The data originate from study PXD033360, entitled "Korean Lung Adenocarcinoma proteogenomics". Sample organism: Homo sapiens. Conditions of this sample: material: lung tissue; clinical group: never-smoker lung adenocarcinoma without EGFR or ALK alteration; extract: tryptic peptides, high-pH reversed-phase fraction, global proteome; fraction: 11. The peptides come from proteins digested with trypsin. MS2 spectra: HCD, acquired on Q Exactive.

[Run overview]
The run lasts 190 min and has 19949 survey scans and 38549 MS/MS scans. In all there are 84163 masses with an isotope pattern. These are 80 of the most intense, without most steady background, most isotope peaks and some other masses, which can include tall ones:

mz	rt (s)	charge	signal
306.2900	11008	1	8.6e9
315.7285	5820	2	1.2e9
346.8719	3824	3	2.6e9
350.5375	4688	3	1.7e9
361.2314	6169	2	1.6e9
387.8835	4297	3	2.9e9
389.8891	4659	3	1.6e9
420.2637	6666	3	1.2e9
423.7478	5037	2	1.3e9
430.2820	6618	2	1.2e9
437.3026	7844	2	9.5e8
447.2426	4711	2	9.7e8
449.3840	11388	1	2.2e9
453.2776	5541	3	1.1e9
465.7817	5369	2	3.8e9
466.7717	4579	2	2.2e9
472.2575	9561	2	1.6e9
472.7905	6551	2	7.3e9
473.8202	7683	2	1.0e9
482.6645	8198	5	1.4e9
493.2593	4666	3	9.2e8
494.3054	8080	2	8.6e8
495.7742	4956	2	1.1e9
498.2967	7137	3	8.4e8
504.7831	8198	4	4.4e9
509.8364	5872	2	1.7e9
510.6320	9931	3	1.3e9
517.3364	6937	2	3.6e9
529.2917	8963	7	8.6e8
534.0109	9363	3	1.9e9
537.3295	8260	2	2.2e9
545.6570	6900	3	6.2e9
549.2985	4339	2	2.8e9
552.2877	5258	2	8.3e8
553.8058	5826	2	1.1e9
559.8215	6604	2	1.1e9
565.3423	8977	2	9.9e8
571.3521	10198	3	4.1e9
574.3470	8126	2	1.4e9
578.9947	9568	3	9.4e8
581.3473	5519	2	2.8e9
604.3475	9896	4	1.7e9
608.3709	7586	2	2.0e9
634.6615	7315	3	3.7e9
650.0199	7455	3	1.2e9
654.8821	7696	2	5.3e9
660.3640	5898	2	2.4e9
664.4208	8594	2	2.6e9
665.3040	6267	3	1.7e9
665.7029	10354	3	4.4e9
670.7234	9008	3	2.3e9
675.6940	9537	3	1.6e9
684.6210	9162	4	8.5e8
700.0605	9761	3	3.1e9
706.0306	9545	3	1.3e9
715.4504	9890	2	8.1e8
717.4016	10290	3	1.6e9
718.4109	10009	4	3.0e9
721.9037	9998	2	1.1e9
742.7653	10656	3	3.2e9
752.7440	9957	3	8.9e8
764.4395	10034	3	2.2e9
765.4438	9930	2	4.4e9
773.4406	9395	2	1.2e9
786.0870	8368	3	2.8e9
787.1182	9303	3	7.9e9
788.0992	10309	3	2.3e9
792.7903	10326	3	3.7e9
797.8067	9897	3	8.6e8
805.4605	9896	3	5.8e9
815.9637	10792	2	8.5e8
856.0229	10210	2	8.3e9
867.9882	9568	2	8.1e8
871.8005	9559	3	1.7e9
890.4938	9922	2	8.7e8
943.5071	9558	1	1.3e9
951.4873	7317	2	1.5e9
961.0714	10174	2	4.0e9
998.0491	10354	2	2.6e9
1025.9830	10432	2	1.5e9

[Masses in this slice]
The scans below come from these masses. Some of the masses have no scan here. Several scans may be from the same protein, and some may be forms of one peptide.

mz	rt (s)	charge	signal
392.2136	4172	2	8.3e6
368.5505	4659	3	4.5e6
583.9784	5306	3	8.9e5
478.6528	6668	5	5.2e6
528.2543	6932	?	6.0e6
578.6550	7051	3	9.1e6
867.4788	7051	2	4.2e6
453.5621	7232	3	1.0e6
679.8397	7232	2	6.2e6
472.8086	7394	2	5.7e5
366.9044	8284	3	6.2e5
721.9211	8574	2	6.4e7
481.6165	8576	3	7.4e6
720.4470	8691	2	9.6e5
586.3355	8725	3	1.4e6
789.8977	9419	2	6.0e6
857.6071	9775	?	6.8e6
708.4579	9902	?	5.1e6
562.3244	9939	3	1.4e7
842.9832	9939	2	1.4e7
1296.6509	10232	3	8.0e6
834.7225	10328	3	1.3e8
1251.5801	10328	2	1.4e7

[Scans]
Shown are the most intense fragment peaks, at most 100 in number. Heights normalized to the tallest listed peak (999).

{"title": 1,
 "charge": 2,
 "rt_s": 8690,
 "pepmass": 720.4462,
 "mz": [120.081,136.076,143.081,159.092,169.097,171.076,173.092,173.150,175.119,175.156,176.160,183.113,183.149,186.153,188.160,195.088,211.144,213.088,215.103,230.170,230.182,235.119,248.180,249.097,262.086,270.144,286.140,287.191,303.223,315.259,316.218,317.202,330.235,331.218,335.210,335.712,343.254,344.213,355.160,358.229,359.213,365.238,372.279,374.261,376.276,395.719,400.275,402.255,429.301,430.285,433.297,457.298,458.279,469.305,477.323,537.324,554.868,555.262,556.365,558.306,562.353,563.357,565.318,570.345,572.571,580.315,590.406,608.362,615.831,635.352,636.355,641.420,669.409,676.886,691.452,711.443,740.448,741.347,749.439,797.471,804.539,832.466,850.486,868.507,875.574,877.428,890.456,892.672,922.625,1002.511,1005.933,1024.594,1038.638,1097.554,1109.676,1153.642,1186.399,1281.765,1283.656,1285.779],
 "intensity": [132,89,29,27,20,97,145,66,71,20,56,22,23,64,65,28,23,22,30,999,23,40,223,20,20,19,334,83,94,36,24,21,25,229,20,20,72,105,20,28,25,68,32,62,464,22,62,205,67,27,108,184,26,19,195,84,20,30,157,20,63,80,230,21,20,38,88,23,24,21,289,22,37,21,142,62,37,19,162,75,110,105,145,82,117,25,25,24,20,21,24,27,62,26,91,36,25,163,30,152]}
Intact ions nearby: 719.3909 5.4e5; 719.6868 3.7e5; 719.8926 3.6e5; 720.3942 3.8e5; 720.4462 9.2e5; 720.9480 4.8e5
Putative peptide: [TMT6plex]-TAYALTLTK[TMT6plex]
Match confidence: 0.99
Source protein: Complement C4-A (C4A, P0C0L4) (or a close relative)
Peak identities: 230.17 [whole tag]; 376.28 [y1]; 636.36 [b4]; 565.32 [b3]; 331.22 [b1]; 402.26 [b2]; 477.32 [y2]; 749.44 [b5]; 850.49 [b6]; 691.45 [y4]; 875.57 [y6]; 804.54 [y5]; 303.22 [a1]; 1109.68 [y8]; 136.08 [imm(Y)]; 590.41 [y3]; 537.32 [a3]; 711.44 [p-H2O²⁺]; 1038.64 [y7]; 374.26 [a2]; 608.36 [a4]

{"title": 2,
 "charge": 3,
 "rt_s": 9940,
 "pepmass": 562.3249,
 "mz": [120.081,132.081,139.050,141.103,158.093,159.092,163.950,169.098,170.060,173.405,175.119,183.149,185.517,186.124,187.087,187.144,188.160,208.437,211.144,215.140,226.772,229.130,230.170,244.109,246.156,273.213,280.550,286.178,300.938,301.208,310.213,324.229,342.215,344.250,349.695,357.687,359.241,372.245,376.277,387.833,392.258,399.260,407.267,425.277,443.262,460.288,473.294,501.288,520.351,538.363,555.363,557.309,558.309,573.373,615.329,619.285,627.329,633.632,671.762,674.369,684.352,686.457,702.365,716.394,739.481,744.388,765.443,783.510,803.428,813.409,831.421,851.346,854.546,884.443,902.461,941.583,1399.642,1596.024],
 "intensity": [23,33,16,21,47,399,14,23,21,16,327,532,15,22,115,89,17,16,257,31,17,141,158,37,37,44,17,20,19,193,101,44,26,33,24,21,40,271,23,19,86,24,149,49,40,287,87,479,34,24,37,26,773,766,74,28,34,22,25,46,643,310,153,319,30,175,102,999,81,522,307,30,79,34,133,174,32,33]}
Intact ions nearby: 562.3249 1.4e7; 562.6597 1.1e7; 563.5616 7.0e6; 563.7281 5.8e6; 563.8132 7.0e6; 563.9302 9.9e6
Putative peptide: [TMT6plex]-AAEGWSAPILTLAR
Match confidence: 0.99
Source protein: RUN and FYVE domain-containing protein 1 (RUFY1, Q96T51)
Peak identities: 783.51 [y7]; 558.31 [b4]; 573.37 [y5]; 183.15 [internal PI-CO]; 813.41 [b6-H2O]; 501.29 [b3]; 159.09 [imm(W)]; 175.12 [y1]; 716.39 [a5]; 686.46 [y6]; 831.42 [b6]; 460.29 [y4]; 372.25 [b2]; 211.14 [internal PI]; 301.21 [b1]; 744.39 [b5]; 941.58 [y9]; 230.17 [whole tag]; 229.13 [y2-NH3]; 902.46 [b7]; 187.14 [internal LT-CO]; 473.29 [a3]; 392.26 [y7²⁺]; 803.43 [a6]; 854.55 [y8]; 425.28 [internal PILT]; 158.09 [y1-NH3]; 273.21 [a1]; 324.23 [internal PIL]; 359.24 [y3]; 443.26 [y4-NH3]; 555.36 [y5-H2O]; 246.16 [y2]; 244.11 [internal GW]; 884.44 [b7-H2O]; 344.25 [a2]; 215.14 [internal LT]; 342.22 [y3-NH3]; 538.36 [internal PILTL]; 399.26 [internal LTLA]; 169.10 [internal AP]; 141.10 [internal AP-CO]; 286.18 [internal TLA]

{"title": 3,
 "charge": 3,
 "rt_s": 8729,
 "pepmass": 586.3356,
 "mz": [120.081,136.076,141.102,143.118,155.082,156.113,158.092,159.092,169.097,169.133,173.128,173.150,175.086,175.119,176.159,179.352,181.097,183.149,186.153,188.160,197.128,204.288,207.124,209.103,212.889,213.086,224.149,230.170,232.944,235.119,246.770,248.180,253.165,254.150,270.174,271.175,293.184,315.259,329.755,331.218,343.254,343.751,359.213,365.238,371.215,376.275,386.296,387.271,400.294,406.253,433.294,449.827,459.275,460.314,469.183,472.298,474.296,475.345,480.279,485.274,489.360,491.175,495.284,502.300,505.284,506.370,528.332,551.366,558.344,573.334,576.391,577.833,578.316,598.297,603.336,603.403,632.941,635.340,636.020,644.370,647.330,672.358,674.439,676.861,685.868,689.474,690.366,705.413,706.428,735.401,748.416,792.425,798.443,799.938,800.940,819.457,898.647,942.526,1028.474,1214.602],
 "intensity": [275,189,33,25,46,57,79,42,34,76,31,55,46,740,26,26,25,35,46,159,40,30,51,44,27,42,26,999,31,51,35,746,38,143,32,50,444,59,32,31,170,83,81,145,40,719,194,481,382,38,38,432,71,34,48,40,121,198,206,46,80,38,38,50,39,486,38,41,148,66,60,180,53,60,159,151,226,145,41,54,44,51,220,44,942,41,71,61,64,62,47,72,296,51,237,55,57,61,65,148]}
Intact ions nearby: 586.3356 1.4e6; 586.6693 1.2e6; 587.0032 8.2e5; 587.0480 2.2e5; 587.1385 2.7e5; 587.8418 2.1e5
Putative peptide: [TMT6plex]-LMESLRGPAADVIR
Match confidence: 0.99
Source protein: Paraneoplastic antigen Ma1 (PNMA1, Q8ND90)
Peak identities: 230.17 [whole tag]; 685.87 [b11²⁺]; 175.12 [y1]; 387.27 [y3]; 798.44 [y8]; 480.28 [b6²⁺]; 577.83 [y11²⁺]; 343.25 [b1]; 603.34 [b3]; 474.30 [b2]; 158.09 [y1-NH3]; 690.37 [b4]; 573.33 [y5]; 735.40 [b12²⁺]; 942.53 [b6-NH3]; 315.26 [a1]; 644.37 [y6]; 672.36 [b4-H2O]; 271.18 [y2-NH3]; 502.30 [y4]; 485.27 [y4-NH3]; 676.86 [b11-H2O²⁺]; 371.22 [y7²⁺]

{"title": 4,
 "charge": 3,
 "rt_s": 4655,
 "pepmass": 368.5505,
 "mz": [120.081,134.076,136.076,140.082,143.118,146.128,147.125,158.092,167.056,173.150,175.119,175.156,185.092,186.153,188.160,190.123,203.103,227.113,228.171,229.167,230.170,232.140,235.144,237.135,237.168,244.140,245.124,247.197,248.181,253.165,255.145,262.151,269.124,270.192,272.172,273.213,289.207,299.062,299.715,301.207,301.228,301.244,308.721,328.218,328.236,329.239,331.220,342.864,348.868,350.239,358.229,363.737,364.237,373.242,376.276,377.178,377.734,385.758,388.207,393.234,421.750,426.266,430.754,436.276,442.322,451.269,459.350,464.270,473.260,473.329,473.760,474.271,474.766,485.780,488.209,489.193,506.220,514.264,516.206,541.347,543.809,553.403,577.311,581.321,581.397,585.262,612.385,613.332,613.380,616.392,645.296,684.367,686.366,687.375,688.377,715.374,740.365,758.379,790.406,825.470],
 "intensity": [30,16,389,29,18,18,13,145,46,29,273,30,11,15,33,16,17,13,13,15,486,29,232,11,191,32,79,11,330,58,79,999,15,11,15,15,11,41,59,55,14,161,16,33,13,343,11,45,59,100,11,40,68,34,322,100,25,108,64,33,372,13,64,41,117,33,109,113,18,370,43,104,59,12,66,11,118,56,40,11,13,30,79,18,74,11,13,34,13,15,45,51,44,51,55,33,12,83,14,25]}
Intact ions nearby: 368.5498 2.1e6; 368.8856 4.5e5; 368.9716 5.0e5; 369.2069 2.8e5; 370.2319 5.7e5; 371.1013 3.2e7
Putative peptide: [TMT6plex]-VLREDSR
Match confidence: 0.99
Source protein: Complement C4-A (C4A, P0C0L4) (or a close relative)
Peak identities: 262.15 [y2]; 230.17 [whole tag]; 421.75 [b5²⁺]; 329.24 [b1]; 175.12 [y1]; 301.24 [a1]; 158.09 [y1-NH3]; 506.22 [y4]; 442.32 [b2]; 377.18 [y3]; 758.38 [y6-NH3]; 245.12 [y2-NH3]; 581.40 [b3-NH3]; 364.24 [b4²⁺]; 488.21 [y4-H2O]; 388.21 [y6²⁺]; 299.72 [b3²⁺]; 514.26 [internal LRED]; 645.30 [y5-NH3]; 244.14 [y2-H2O]; 825.47 [b5-NH3]; 489.19 [y4-NH3]; 270.19 [internal LR]

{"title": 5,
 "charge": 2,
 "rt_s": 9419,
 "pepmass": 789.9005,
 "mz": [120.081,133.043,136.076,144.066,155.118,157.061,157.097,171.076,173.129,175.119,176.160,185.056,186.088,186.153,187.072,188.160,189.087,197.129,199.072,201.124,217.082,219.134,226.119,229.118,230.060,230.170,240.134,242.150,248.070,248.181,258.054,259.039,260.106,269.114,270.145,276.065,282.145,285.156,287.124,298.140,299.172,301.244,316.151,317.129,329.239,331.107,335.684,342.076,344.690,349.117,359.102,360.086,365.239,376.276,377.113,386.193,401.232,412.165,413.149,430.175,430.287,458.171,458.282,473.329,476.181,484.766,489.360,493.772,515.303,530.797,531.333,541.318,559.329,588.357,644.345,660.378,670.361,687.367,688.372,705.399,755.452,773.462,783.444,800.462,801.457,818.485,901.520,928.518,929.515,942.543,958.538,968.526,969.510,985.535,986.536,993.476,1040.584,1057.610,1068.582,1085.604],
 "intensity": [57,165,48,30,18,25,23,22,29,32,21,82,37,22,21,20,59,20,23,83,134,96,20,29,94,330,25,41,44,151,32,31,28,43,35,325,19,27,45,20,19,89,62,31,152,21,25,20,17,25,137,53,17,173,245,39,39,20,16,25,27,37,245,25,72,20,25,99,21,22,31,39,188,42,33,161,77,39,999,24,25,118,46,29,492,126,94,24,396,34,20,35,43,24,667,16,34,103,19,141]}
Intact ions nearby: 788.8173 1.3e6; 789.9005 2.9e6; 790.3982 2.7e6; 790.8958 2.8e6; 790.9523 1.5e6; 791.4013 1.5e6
Putative peptide: [TMT6plex]-VETELQGVC[Carbamidomethyl]DTV
Match confidence: 0.99
Source protein: 14-3-3 protein sigma (SFN, P31947)
Peak identities: 688.37 [b4]; 986.54 [b7]; 801.46 [b5]; 929.52 [b6]; 230.17 [whole tag]; 276.07 [internal C[Carbamidomethyl]D]; 458.28 [b2]; 377.11 [internal C[Carbamidomethyl]DT]; 559.33 [b3]; 133.04 [imm(C(cam))]; 660.38 [a4]; 329.24 [b1]; 1085.60 [b8]; 359.10 [internal C[Carbamidomethyl]DT-H2O]; 217.08 [internal DT]; 773.46 [a5]; 1057.61 [a8]; 219.13 [y2]; 901.52 [a6]; 301.24 [a1]; 201.12 [y2-H2O]; 670.36 [b4-H2O]; 476.18 [y4-H2O]; 316.15 [y3-H2O]; 189.09 [internal DT-CO]; 783.44 [b5-H2O]; 248.07 [internal C[Carbamidomethyl]D-CO]; 969.51 [b7-NH3]; 242.15 [internal LQ]; 541.32 [b3-H2O]; 186.09 [internal QG]; 968.53 [b7-H2O]; 317.13 [internal GVC[Carbamidomethyl]]; 531.33 [a3]; 260.11 [internal VC[Carbamidomethyl]]; 430.29 [a2]; 285.16 [internal QGV]; 157.10 [internal GV]; 199.07 [internal DT-H2O]; 958.54 [a7]; 1068.58 [b8-NH3]; 299.17 [internal LQG]

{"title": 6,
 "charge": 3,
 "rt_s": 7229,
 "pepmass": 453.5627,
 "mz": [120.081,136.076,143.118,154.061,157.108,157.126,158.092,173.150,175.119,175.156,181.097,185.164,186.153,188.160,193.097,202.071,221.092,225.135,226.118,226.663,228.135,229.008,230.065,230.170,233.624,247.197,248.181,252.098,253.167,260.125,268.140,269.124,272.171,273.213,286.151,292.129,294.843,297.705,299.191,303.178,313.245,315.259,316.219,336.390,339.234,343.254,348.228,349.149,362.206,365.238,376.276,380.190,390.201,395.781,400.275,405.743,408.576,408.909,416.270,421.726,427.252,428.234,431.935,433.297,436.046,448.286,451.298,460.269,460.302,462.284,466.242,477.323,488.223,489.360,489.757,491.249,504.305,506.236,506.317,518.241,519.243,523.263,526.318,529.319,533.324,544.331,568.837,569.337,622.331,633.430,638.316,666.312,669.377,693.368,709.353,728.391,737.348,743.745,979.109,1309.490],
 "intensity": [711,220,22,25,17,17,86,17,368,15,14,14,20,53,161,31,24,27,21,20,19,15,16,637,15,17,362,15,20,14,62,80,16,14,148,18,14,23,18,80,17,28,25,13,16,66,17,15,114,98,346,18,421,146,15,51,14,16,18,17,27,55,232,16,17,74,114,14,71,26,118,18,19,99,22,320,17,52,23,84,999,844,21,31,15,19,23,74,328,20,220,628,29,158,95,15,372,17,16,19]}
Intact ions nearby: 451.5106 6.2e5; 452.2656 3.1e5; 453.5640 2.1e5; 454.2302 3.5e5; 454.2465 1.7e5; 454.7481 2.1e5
Putative peptide: [TMT6plex]-C[Carbamidomethyl]EFAVGYQR
Match confidence: 0.99
Source protein: Leucine--tRNA ligase, cytoplasmic (LARS1, Q9P2J5)
Peak identities: 519.24 [b2]; 523.26 [y4]; 120.08 [imm(F)]; 230.17 [whole tag]; 666.31 [b3]; 390.20 [b1]; 737.35 [b4]; 175.12 [y1]; 622.33 [y5]; 491.25 [a2]; 136.08 [imm(Y)]; 638.32 [a3]; 193.10 [internal GY-CO]; 693.37 [y6]; 286.15 [y2-NH3]; 466.24 [y3]; 362.21 [a1]; 709.35 [a4]; 158.09 [y1-NH3]; 303.18 [y2]; 506.24 [y4-NH3]; 221.09 [internal GY]; 228.14 [internal AVG]; 292.13 [internal YQ]; 157.11 [y1-H2O]; 233.62 [y3²⁺]; 349.15 [internal GYQ]

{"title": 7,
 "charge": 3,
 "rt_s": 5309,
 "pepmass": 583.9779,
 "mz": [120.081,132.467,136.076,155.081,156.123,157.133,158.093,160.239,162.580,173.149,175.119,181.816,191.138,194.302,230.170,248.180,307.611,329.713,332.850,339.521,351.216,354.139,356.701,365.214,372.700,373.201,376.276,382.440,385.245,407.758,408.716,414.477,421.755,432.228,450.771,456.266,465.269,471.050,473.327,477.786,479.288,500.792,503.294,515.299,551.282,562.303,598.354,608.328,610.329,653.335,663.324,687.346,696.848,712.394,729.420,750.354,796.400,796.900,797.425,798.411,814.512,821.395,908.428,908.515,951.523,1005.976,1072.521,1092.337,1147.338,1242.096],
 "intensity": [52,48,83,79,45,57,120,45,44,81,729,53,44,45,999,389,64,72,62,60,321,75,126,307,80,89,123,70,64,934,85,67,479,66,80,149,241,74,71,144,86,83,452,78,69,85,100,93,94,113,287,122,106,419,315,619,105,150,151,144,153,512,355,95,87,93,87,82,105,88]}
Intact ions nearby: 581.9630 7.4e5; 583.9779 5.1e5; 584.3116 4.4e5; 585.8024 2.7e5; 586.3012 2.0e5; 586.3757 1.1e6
Putative peptide: [TMT6plex]-RATGNLSASC[Carbamidomethyl]GSALR
Match confidence: 0.99
Source protein: RUN and FYVE domain-containing protein 1 (RUFY1, Q96T51)
Peak identities: 230.17 [whole tag]; 175.12 [y1]; 750.35 [y7]; 821.40 [y8]; 421.76 [b6²⁺]; 503.29 [y5]; 712.39 [b5-NH3]; 908.43 [y9]; 729.42 [b5]; 365.21 [b5²⁺]; 663.32 [y6]; 465.27 [b7²⁺]; 456.27 [b7-H2O²⁺]; 356.70 [b5-NH3²⁺]; 687.35 [b12-H2O²⁺]; 158.09 [y1-NH3]; 598.35 [b4-NH3]; 500.79 [b8²⁺]

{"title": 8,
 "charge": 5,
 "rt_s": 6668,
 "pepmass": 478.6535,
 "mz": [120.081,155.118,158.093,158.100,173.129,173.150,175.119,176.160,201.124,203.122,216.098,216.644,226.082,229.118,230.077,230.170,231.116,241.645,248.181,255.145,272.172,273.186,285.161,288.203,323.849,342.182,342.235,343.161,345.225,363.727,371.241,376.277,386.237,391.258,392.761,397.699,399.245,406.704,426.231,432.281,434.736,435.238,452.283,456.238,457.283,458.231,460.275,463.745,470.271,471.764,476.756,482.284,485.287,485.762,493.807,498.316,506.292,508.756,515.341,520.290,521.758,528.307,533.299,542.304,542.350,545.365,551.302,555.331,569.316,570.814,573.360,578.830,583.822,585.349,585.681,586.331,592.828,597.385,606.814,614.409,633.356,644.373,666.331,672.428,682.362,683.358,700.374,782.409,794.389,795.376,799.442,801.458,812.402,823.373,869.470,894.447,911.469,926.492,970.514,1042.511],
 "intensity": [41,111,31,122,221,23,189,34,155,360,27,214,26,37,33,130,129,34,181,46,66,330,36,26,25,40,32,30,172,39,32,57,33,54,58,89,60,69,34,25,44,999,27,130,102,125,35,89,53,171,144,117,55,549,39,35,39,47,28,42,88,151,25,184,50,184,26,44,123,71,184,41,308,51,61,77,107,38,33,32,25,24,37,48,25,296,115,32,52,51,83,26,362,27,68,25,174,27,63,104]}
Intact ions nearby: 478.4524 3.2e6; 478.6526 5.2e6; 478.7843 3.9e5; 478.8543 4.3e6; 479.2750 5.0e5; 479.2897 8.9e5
Putative peptide: [TMT6plex]-M[Oxidation]RPSTDTITVMVENSHGLR
Match confidence: 0.90
Source protein: Complement C4-A (C4A, P0C0L4) (or a close relative)
Peak identities: 812.40 [y7]; 683.36 [y6]; 175.12 [y1]; 911.47 [y8]; 345.23 [y3]; 230.17 [whole tag]; 456.24 [y8²⁺]; 458.23 [b6-H2O²⁺]; 569.32 [y5]; 482.28 [y4]; 1042.51 [y9]; 397.70 [y7-H2O²⁺]; 521.76 [y9²⁺]; 406.70 [y7²⁺]; 869.47 [b6-CH4SO]; 970.51 [b7-CH4SO]; 794.39 [y7-H2O]; 795.38 [y7-NH3]; 508.76 [b7-H2O²⁺]; 342.18 [y6²⁺]; 666.33 [y6-NH3]; 285.16 [y5²⁺]; 241.65 [y4²⁺]; 158.09 [y1-NH3]; 343.16 [internal VEN]; 288.20 [y2]; 551.30 [y5-H2O]; 894.45 [y8-NH3]

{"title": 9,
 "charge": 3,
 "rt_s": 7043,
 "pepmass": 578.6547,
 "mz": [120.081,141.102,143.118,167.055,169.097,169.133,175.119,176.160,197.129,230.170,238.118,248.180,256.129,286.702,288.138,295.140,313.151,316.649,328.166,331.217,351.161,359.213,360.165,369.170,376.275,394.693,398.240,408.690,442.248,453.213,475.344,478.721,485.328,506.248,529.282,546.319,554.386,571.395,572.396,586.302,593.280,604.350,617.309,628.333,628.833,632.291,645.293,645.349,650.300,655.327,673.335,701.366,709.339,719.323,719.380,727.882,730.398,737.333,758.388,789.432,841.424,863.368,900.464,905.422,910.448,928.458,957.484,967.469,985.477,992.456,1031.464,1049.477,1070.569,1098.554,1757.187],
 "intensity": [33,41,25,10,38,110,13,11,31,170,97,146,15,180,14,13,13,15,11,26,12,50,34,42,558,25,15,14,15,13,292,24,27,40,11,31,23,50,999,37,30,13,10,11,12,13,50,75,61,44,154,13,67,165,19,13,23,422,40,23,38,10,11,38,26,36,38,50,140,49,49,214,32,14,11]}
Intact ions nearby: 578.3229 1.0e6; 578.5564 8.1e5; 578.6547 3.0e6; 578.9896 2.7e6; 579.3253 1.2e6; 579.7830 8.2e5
Putative peptide: [TMT6plex]-EM[Oxidation]SGSPASGIPVK[TMT6plex]
Match confidence: 0.99
Source protein: Complement C4-A (C4A, P0C0L4) (or a close relative)
Peak identities: 572.40 [y3]; 376.28 [y1]; 737.33 [b5]; 475.34 [y2]; 1049.48 [b9]; 286.70 [y3²⁺]; 230.17 [whole tag]; 719.32 [b5-H2O]; 673.34 [b5-CH4SO]; 985.48 [b9-CH4SO]; 169.13 [internal PV-CO]; 238.12 [internal SPA-H2O]; 709.34 [a5]; 650.30 [b4]; 359.21 [b1]; 992.46 [b8]; 1031.46 [b9-H2O]; 141.10 [internal PA-CO]; 506.25 [b2]; 841.42 [b7-CH4SO]; 905.42 [b7]; 169.10 [internal PA]; 586.30 [b4-CH4SO]; 928.46 [b8-CH4SO]; 197.13 [internal PV]; 593.28 [b3]; 331.22 [a1]; 554.39 [y3-H2O]; 256.13 [internal SPA]; 442.25 [b2-CH4SO]; 632.29 [b4-H2O]; 313.15 [internal GSPA]; 529.28 [b3-CH4SO]

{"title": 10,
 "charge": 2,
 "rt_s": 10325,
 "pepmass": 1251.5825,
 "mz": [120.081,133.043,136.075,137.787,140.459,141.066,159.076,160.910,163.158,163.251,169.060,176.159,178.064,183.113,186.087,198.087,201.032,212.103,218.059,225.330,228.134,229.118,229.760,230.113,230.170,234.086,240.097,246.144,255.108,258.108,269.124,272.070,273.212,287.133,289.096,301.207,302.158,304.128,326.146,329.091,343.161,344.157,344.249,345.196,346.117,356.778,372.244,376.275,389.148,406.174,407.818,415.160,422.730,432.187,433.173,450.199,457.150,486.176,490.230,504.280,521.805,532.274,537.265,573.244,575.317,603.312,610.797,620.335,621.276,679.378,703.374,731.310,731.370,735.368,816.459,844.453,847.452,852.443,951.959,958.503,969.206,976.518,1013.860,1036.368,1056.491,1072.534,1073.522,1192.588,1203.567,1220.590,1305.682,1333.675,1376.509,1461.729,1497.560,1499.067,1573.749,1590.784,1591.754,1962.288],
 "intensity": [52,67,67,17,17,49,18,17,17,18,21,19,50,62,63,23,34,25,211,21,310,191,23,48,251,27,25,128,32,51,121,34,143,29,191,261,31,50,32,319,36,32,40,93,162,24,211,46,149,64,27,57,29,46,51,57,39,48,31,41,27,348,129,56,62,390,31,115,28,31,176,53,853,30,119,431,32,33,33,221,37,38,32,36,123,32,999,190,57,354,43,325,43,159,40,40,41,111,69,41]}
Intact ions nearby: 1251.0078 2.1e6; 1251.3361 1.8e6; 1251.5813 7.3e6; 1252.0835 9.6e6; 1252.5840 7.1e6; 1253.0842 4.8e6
Putative peptide: [TMT6plex]-AAC[Carbamidomethyl]AQLNDFLQEYGTQGC[Carbamidomethyl]QV
Match confidence: 0.99
Source protein: Complement C4-A (C4A, P0C0L4) (or a close relative)
Peak identities: 1073.52 [b8]; 731.37 [b5]; 844.45 [b6]; 603.31 [b4]; 1220.59 [b9]; 532.27 [b3]; 1333.68 [b10]; 228.13 [y2-H2O]; 301.21 [b1]; 230.17 [whole tag]; 958.50 [b7]; 218.06 [internal GC[Carbamidomethyl]]; 372.24 [b2]; 229.12 [y2-NH3]; 289.10 [internal C[Carbamidomethyl]Q]; 1192.59 [a9]; 703.37 [a5]; 346.12 [internal QGC[Carbamidomethyl]]; 1461.73 [b11]; 389.15 [y3-NH3]; 273.21 [a1]; 246.14 [y2]; 1056.49 [b8-NH3]; 269.12 [internal GTQ-H2O]; 816.46 [a6]; 1590.78 [b12]; 136.08 [imm(Y)]; 133.04 [imm(C(cam))]; 406.17 [y3]; 186.09 [internal QG]; 575.32 [a4]; 1203.57 [b9-NH3]; 450.20 [internal YGTQ]; 731.31 [y7-H2O]; 120.08 [imm(F)]; 258.11 [internal QE]; 141.07 [internal GT-H2O]; 230.11 [internal TQ]; 1305.68 [a10]; 504.28 [a3]; 1573.75 [b12-NH3]; 344.25 [a2]; 343.16 [internal LND]; 344.16 [internal GTQG]; 490.23 [internal LNDF]; 287.13 [internal GTQ]; 212.10 [internal TQ-H2O]; 240.10 [internal QE-H2O]; 159.08 [internal GT]

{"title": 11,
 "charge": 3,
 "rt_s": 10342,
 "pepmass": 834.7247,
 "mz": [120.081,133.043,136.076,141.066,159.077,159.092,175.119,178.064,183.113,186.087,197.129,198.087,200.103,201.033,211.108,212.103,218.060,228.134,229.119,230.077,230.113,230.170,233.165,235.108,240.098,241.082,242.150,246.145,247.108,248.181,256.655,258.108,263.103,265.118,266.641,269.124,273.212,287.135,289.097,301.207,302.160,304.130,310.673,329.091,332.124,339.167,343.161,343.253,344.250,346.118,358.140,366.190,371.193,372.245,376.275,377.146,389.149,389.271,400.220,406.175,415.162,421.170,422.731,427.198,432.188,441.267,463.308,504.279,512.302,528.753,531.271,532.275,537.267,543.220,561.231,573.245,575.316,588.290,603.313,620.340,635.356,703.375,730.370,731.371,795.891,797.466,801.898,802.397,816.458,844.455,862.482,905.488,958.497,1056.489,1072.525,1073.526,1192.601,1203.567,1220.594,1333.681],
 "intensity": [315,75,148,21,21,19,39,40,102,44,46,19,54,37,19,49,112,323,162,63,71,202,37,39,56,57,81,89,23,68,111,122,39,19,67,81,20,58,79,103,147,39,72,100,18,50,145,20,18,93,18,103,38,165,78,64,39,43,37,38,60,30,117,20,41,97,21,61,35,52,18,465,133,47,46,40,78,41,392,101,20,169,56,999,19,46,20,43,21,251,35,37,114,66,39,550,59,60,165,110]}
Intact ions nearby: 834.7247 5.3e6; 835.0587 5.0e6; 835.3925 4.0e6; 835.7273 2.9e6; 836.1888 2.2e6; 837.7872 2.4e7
Same neutral mass as scan 10, in a different charge state and at about the same time. The peaks in common include that scan's b5, b6, b7, b8, b9, b10, y2 and y3.
Putative peptide: [TMT6plex]-AAC[Carbamidomethyl]AQLNDFLQEYGTQGC[Carbamidomethyl]QV
Match confidence: 0.99
Source protein: Complement C4-A (C4A, P0C0L4) (or a close relative)
Peak identities: 731.37 [b5]; 1073.53 [b8]; 532.28 [b3]; 603.31 [b4]; 228.13 [y2-H2O]; 120.08 [imm(F)]; 844.46 [b6]; 230.17 [whole tag]; 703.38 [a5]; 372.25 [b2]; 1220.59 [b9]; 229.12 [y2-NH3]; 136.08 [imm(Y)]; 343.16 [internal LND]; 258.11 [internal QE]; 958.50 [b7]; 218.06 [internal GC[Carbamidomethyl]]; 1333.68 [b10]; 301.21 [b1]; 346.12 [internal QGC[Carbamidomethyl]]; 246.15 [y2]; 242.15 [internal QL]; 269.12 [internal GTQ-H2O]; 289.10 [internal C[Carbamidomethyl]Q]; 575.32 [a4]; 133.04 [imm(C(cam))]; 230.11 [internal TQ]; 377.15 [internal NDF]; 230.08 [internal ND]; 504.28 [a3]; 1203.57 [b9-NH3]; 1192.60 [a9]; 287.14 [internal GTQ]; 240.10 [internal QE-H2O]; 200.10 [internal AQ]; 212.10 [internal TQ-H2O]; 186.09 [internal QG]; 263.10 [internal DF]; 389.15 [y3-NH3]; 235.11 [internal DF-CO]; 371.19 [internal LQE]; 406.18 [y3]; 421.17 [internal QEY]; 141.07 [internal GT-H2O]; 816.46 [a6]; 159.08 [internal GT]; 273.21 [a1]; 344.25 [a2]

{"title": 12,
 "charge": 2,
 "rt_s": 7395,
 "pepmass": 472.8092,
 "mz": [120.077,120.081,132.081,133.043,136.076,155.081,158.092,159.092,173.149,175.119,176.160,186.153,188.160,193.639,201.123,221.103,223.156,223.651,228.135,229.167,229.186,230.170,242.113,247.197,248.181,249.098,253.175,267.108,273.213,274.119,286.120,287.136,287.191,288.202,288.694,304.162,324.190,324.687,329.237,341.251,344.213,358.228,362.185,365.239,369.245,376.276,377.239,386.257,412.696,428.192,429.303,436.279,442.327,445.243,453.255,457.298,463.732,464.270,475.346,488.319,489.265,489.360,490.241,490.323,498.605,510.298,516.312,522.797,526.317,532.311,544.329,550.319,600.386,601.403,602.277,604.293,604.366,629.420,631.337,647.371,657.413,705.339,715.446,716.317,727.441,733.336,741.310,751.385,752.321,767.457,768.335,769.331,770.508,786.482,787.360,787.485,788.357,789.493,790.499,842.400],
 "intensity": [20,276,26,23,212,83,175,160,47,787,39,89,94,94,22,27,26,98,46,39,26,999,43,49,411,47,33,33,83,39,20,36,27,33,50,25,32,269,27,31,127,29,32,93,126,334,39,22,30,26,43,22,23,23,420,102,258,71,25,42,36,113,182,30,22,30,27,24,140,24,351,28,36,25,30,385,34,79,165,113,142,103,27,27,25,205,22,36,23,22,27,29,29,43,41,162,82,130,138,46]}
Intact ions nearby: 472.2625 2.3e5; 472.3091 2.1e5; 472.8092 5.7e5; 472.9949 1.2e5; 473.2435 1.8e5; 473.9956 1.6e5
Putative peptide: [TMT6plex]-GVASLLR
Match confidence: 0.70
Next best: something else (confidence 0.30)
Source protein: Complement C4-A (C4A, P0C0L4) (or a close relative), if the peptide is right
Peak identities: 230.17 [whole tag]; 175.12 [y1]; 544.33 [b4]; 158.09 [y1-NH3]; 657.41 [b5]; 526.32 [b4-H2O]; 457.30 [b3]; 629.42 [a5]; 429.30 [a3]; 488.32 [y4]; 288.20 [y2]; 770.51 [b6]; 287.19 [b1]; 386.26 [b2]

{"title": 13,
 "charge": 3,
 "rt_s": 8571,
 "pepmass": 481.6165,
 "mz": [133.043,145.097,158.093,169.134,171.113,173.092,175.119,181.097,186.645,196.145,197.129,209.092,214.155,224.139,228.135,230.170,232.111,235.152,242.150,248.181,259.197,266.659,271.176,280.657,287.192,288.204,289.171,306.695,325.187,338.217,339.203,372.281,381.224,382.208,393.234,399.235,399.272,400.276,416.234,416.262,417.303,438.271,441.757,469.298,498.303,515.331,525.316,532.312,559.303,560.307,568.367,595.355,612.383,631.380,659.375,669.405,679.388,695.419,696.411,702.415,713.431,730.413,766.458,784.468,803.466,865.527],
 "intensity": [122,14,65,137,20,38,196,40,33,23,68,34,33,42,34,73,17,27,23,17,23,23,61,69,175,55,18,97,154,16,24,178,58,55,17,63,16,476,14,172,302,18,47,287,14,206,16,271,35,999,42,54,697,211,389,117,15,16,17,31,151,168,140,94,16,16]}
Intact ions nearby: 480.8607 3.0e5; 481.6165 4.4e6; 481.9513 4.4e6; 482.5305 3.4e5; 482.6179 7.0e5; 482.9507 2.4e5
Putative peptide: [TMT6plex]-GLC[Carbamidomethyl]VATPVQLR
Match confidence: 0.99
Source protein: Complement C4-A (C4A, P0C0L4) (or a close relative)
Peak identities: 560.31 [b3]; 612.38 [y5]; 400.28 [b2]; 659.38 [b4]; 532.31 [a3]; 631.38 [a4]; 515.33 [y4]; 175.12 [y1]; 372.28 [a2]; 287.19 [b1]; 416.26 [y3]; 730.41 [b5]; 325.19 [internal PVQ]; 713.43 [y6]; 766.46 [y7-H2O]; 169.13 [internal PV-CO]; 133.04 [imm(C(cam))]; 306.70 [y5²⁺]; 784.47 [y7]; 230.17 [whole tag]; 197.13 [internal PV]; 158.09 [y1-NH3]; 399.24 [y3-NH3]; 271.18 [y2-NH3]; 288.20 [y2]; 595.36 [y5-NH3]; 173.09 [internal AT]; 228.14 [internal VQ]; 214.16 [internal QL-CO]; 702.42 [a5]; 242.15 [internal QL]; 259.20 [a1]; 171.11 [internal VA]; 438.27 [internal PVQL]; 696.41 [y6-NH3]; 865.53 [y8-H2O]; 695.42 [y6-H2O]; 145.10 [internal AT-CO]; 498.30 [y4-NH3]

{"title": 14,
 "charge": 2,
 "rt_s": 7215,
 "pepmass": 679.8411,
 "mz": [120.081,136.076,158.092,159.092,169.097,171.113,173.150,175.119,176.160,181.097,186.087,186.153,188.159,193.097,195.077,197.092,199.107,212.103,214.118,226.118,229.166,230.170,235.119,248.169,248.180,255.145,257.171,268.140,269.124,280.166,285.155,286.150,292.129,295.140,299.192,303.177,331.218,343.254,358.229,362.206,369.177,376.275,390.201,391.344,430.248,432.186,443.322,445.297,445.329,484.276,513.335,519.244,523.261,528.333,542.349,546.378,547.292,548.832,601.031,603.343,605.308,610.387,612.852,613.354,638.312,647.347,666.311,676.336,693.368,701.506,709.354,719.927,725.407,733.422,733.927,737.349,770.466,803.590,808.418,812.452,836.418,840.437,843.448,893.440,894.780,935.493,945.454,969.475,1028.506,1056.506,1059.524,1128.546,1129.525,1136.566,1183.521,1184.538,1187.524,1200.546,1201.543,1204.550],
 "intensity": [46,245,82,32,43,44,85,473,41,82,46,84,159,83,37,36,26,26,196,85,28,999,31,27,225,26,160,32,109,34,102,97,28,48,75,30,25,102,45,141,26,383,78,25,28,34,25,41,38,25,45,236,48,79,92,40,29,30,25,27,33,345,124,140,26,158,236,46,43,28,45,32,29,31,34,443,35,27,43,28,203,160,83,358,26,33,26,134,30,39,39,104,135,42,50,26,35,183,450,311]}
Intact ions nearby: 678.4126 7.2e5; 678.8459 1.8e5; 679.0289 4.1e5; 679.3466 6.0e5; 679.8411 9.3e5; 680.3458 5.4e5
The same neutral mass as scan 6, in a different charge state and at about the same time. Shared peaks include scan 6's b1, b2, b3, b4, y1, y2, y4 and y6.
Putative peptide: [TMT6plex]-C[Carbamidomethyl]EFAVGYQR
Match confidence: 0.99
Source protein: Leucine--tRNA ligase, cytoplasmic (LARS1, Q9P2J5)
Peak identities: 230.17 [whole tag]; 175.12 [y1]; 737.35 [b4]; 893.44 [b6]; 136.08 [imm(Y)]; 519.24 [b2]; 666.31 [b3]; 836.42 [b5]; 840.44 [y7]; 362.21 [a1]; 969.48 [y8]; 286.15 [y2-NH3]; 158.09 [y1-NH3]; 390.20 [b1]; 523.26 [y4]; 120.08 [imm(F)]; 676.34 [y6-NH3]; 709.35 [a4]; 693.37 [y6]; 808.42 [a5]; 1056.51 [b7]; 605.31 [y5-NH3]; 1028.51 [a7]; 303.18 [y2]; 638.31 [a3]

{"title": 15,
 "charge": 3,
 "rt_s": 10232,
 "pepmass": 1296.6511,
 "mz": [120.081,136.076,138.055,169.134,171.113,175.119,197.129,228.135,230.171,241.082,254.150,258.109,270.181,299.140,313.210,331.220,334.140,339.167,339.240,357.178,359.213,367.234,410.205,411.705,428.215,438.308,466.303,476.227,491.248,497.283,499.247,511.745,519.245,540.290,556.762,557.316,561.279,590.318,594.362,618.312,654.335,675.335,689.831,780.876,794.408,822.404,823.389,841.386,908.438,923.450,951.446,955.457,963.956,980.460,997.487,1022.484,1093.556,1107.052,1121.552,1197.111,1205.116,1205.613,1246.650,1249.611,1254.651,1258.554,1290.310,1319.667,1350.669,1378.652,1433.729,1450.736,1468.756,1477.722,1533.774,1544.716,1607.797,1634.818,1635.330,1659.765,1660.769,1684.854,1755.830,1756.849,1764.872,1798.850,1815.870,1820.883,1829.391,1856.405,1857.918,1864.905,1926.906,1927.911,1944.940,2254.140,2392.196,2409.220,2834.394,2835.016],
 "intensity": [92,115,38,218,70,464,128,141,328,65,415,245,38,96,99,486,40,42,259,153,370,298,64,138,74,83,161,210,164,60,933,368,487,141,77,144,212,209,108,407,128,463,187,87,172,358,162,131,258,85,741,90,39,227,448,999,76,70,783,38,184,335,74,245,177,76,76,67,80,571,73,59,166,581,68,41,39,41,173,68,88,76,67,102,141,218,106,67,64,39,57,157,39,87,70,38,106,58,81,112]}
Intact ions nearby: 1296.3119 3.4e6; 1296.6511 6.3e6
Putative peptide: [TMT6plex]-EC[Carbamidomethyl]VGFEAVQEVPVGLVQPASATLYDYYNPERR as its M+2 isotope
Match confidence: 0.99
Source protein: Complement C4-A (C4A, P0C0L4) (or a close relative)
Peak identities: 1022.48 [b7]; 499.25 [y7²⁺]; 1121.55 [b8]; 951.45 [b6]; 1477.72 [b11]; 1378.65 [b10]; 519.25 [b2]; 331.22 [y2]; 175.12 [y1]; 675.34 [b4]; 997.49 [y7]; 254.15 [internal PVG]; 618.31 [b3]; 359.21 [b1]; 822.40 [b5]; 1205.61 [y21²⁺+i]; 230.17 [whole tag]; 367.23 [internal PVGL]; 908.44 [y15²⁺]; 1249.61 [b9]; 258.11 [internal QE]; 980.46 [y7-NH3]; 169.13 [internal VP-CO]; 1798.85 [y15-NH3]; 590.32 [a3]; 1205.12 [y21²⁺]; 1254.65 [y22²⁺]; 1635.33 [y29²⁺+i]; 794.41 [a5]; 491.25 [a2]; 466.30 [internal PVGLV]; 357.18 [internal VQE]; 557.32 [y4]; 540.29 [y4-NH3]; 228.14 [internal VQ]; 197.13 [internal VP]; 654.34 [y5-NH3]; 136.08 [imm(Y)]; 594.36 [internal PVGLVQ]; 1815.87 [y15]; 2392.20 [y21-NH3]; 313.21 [y2-H2O]; 120.08 [imm(F)]; 780.88 [y12²⁺]; 1927.91 [y16-NH3+i]; 923.45 [a6]; 556.76 [y8²⁺]; 1290.31 [p-NH3³⁺]; 1093.56 [a8]; 1258.55 [y9-NH3]; 428.22 [internal EAVQ]; 171.11 [internal AV]; 1107.05 [y19²⁺]; 2409.22 [y21]; 339.17 [internal VQE-H2O]; 1634.82 [y29²⁺]; 334.14 [internal GFE]; 963.96 [y16-NH3²⁺]; 1926.91 [y16-NH3]; 1856.41 [b31²⁺]; 270.18 [internal VGL]

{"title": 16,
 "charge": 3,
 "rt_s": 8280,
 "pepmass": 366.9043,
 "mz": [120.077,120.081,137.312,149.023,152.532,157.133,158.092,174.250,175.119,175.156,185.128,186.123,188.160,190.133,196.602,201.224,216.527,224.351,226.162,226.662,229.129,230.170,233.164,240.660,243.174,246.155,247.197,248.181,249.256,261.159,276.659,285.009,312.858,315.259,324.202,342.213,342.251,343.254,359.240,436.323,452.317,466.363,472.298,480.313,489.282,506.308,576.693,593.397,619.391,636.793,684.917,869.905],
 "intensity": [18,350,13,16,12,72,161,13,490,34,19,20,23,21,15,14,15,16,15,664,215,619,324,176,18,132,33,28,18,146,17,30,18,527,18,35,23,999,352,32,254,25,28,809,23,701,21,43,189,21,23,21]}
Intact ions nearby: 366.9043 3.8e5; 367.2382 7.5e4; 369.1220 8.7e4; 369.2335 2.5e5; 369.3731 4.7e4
Putative peptide: [TMT6plex]-LHLFLAR
Match confidence: 0.99
Source protein: Paraneoplastic antigen Ma1 (PNMA1, Q8ND90)
Peak identities: 343.25 [b1]; 480.31 [b2]; 506.31 [y4]; 230.17 [whole tag]; 315.26 [a1]; 175.12 [y1]; 359.24 [y3]; 120.08 [imm(F)]; 233.16 [internal LF-CO]; 452.32 [a2]; 229.13 [y2-NH3]; 619.39 [y5]; 240.66 [b2²⁺]; 158.09 [y1-NH3]; 261.16 [internal LF]; 246.16 [y2]; 157.13 [internal LA-CO]; 593.40 [b3]; 342.21 [y3-NH3]; 489.28 [y4-NH3]; 185.13 [internal LA]

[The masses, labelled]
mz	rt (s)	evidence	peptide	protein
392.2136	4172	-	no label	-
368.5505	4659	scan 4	[TMT6plex]-VLREDSR	C4A (or a close relative)
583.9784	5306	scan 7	[TMT6plex]-RATGNLSASC[Carbamidomethyl]GSALR	RUFY1
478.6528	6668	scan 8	[TMT6plex]-M[Oxidation]RPSTDTITVMVENSHGLR	C4A (or a close relative)
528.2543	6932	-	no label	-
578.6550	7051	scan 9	[TMT6plex]-EM[Oxidation]SGSPASGIPVK[TMT6plex]	C4A (or a close relative)
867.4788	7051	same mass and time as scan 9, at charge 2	[TMT6plex]-EM[Oxidation]SGSPASGIPVK[TMT6plex]	C4A (or a close relative)
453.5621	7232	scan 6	[TMT6plex]-C[Carbamidomethyl]EFAVGYQR	LARS1
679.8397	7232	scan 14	[TMT6plex]-C[Carbamidomethyl]EFAVGYQR	LARS1
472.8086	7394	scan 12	[TMT6plex]-GVASLLR (uncertain)	C4A (or a close relative), if the peptide is right
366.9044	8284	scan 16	[TMT6plex]-LHLFLAR	PNMA1
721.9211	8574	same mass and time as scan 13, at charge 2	[TMT6plex]-GLC[Carbamidomethyl]VATPVQLR	C4A (or a close relative)
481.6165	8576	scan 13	[TMT6plex]-GLC[Carbamidomethyl]VATPVQLR	C4A (or a close relative)
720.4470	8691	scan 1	[TMT6plex]-TAYALTLTK[TMT6plex]	C4A (or a close relative)
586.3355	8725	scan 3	[TMT6plex]-LMESLRGPAADVIR	PNMA1
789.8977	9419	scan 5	[TMT6plex]-VETELQGVC[Carbamidomethyl]DTV	SFN
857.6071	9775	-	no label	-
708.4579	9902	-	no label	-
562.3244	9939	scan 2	[TMT6plex]-AAEGWSAPILTLAR	RUFY1
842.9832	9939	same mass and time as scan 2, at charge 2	[TMT6plex]-AAEGWSAPILTLAR	RUFY1
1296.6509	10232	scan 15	[TMT6plex]-EC[Carbamidomethyl]VGFEAVQEVPVGLVQPASATLYDYYNPERR as its M+2 isotope	C4A (or a close relative)
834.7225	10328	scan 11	[TMT6plex]-AAC[Carbamidomethyl]AQLNDFLQEYGTQGC[Carbamidomethyl]QV	C4A (or a close relative)
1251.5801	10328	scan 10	[TMT6plex]-AAC[Carbamidomethyl]AQLNDFLQEYGTQGC[Carbamidomethyl]QV	C4A (or a close relative)

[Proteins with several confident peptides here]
- Scans 1, 4, 8, 9, 10, 11, 13 and 15: 7 peptides of Complement C4-A (C4A, P0C0L4). These scans cover residues 167-185, 392-404, 818-828, 1196-1204, 1534-1565, 1631-1637 and 1725-1744 of its 1744 residues. Each could also come from a close relative. Scan 12 may belong here too.
- Scans 2 and 7: 2 peptides of RUN and FYVE domain-containing protein 1 (RUFY1, Q96T51). These scans cover residues 58-86 of its 708 residues.
- Scans 3 and 16: 2 peptides of Paraneoplastic antigen Ma1 (PNMA1, Q8ND90). These scans cover residues 105-111 and 202-215 of its 353 residues.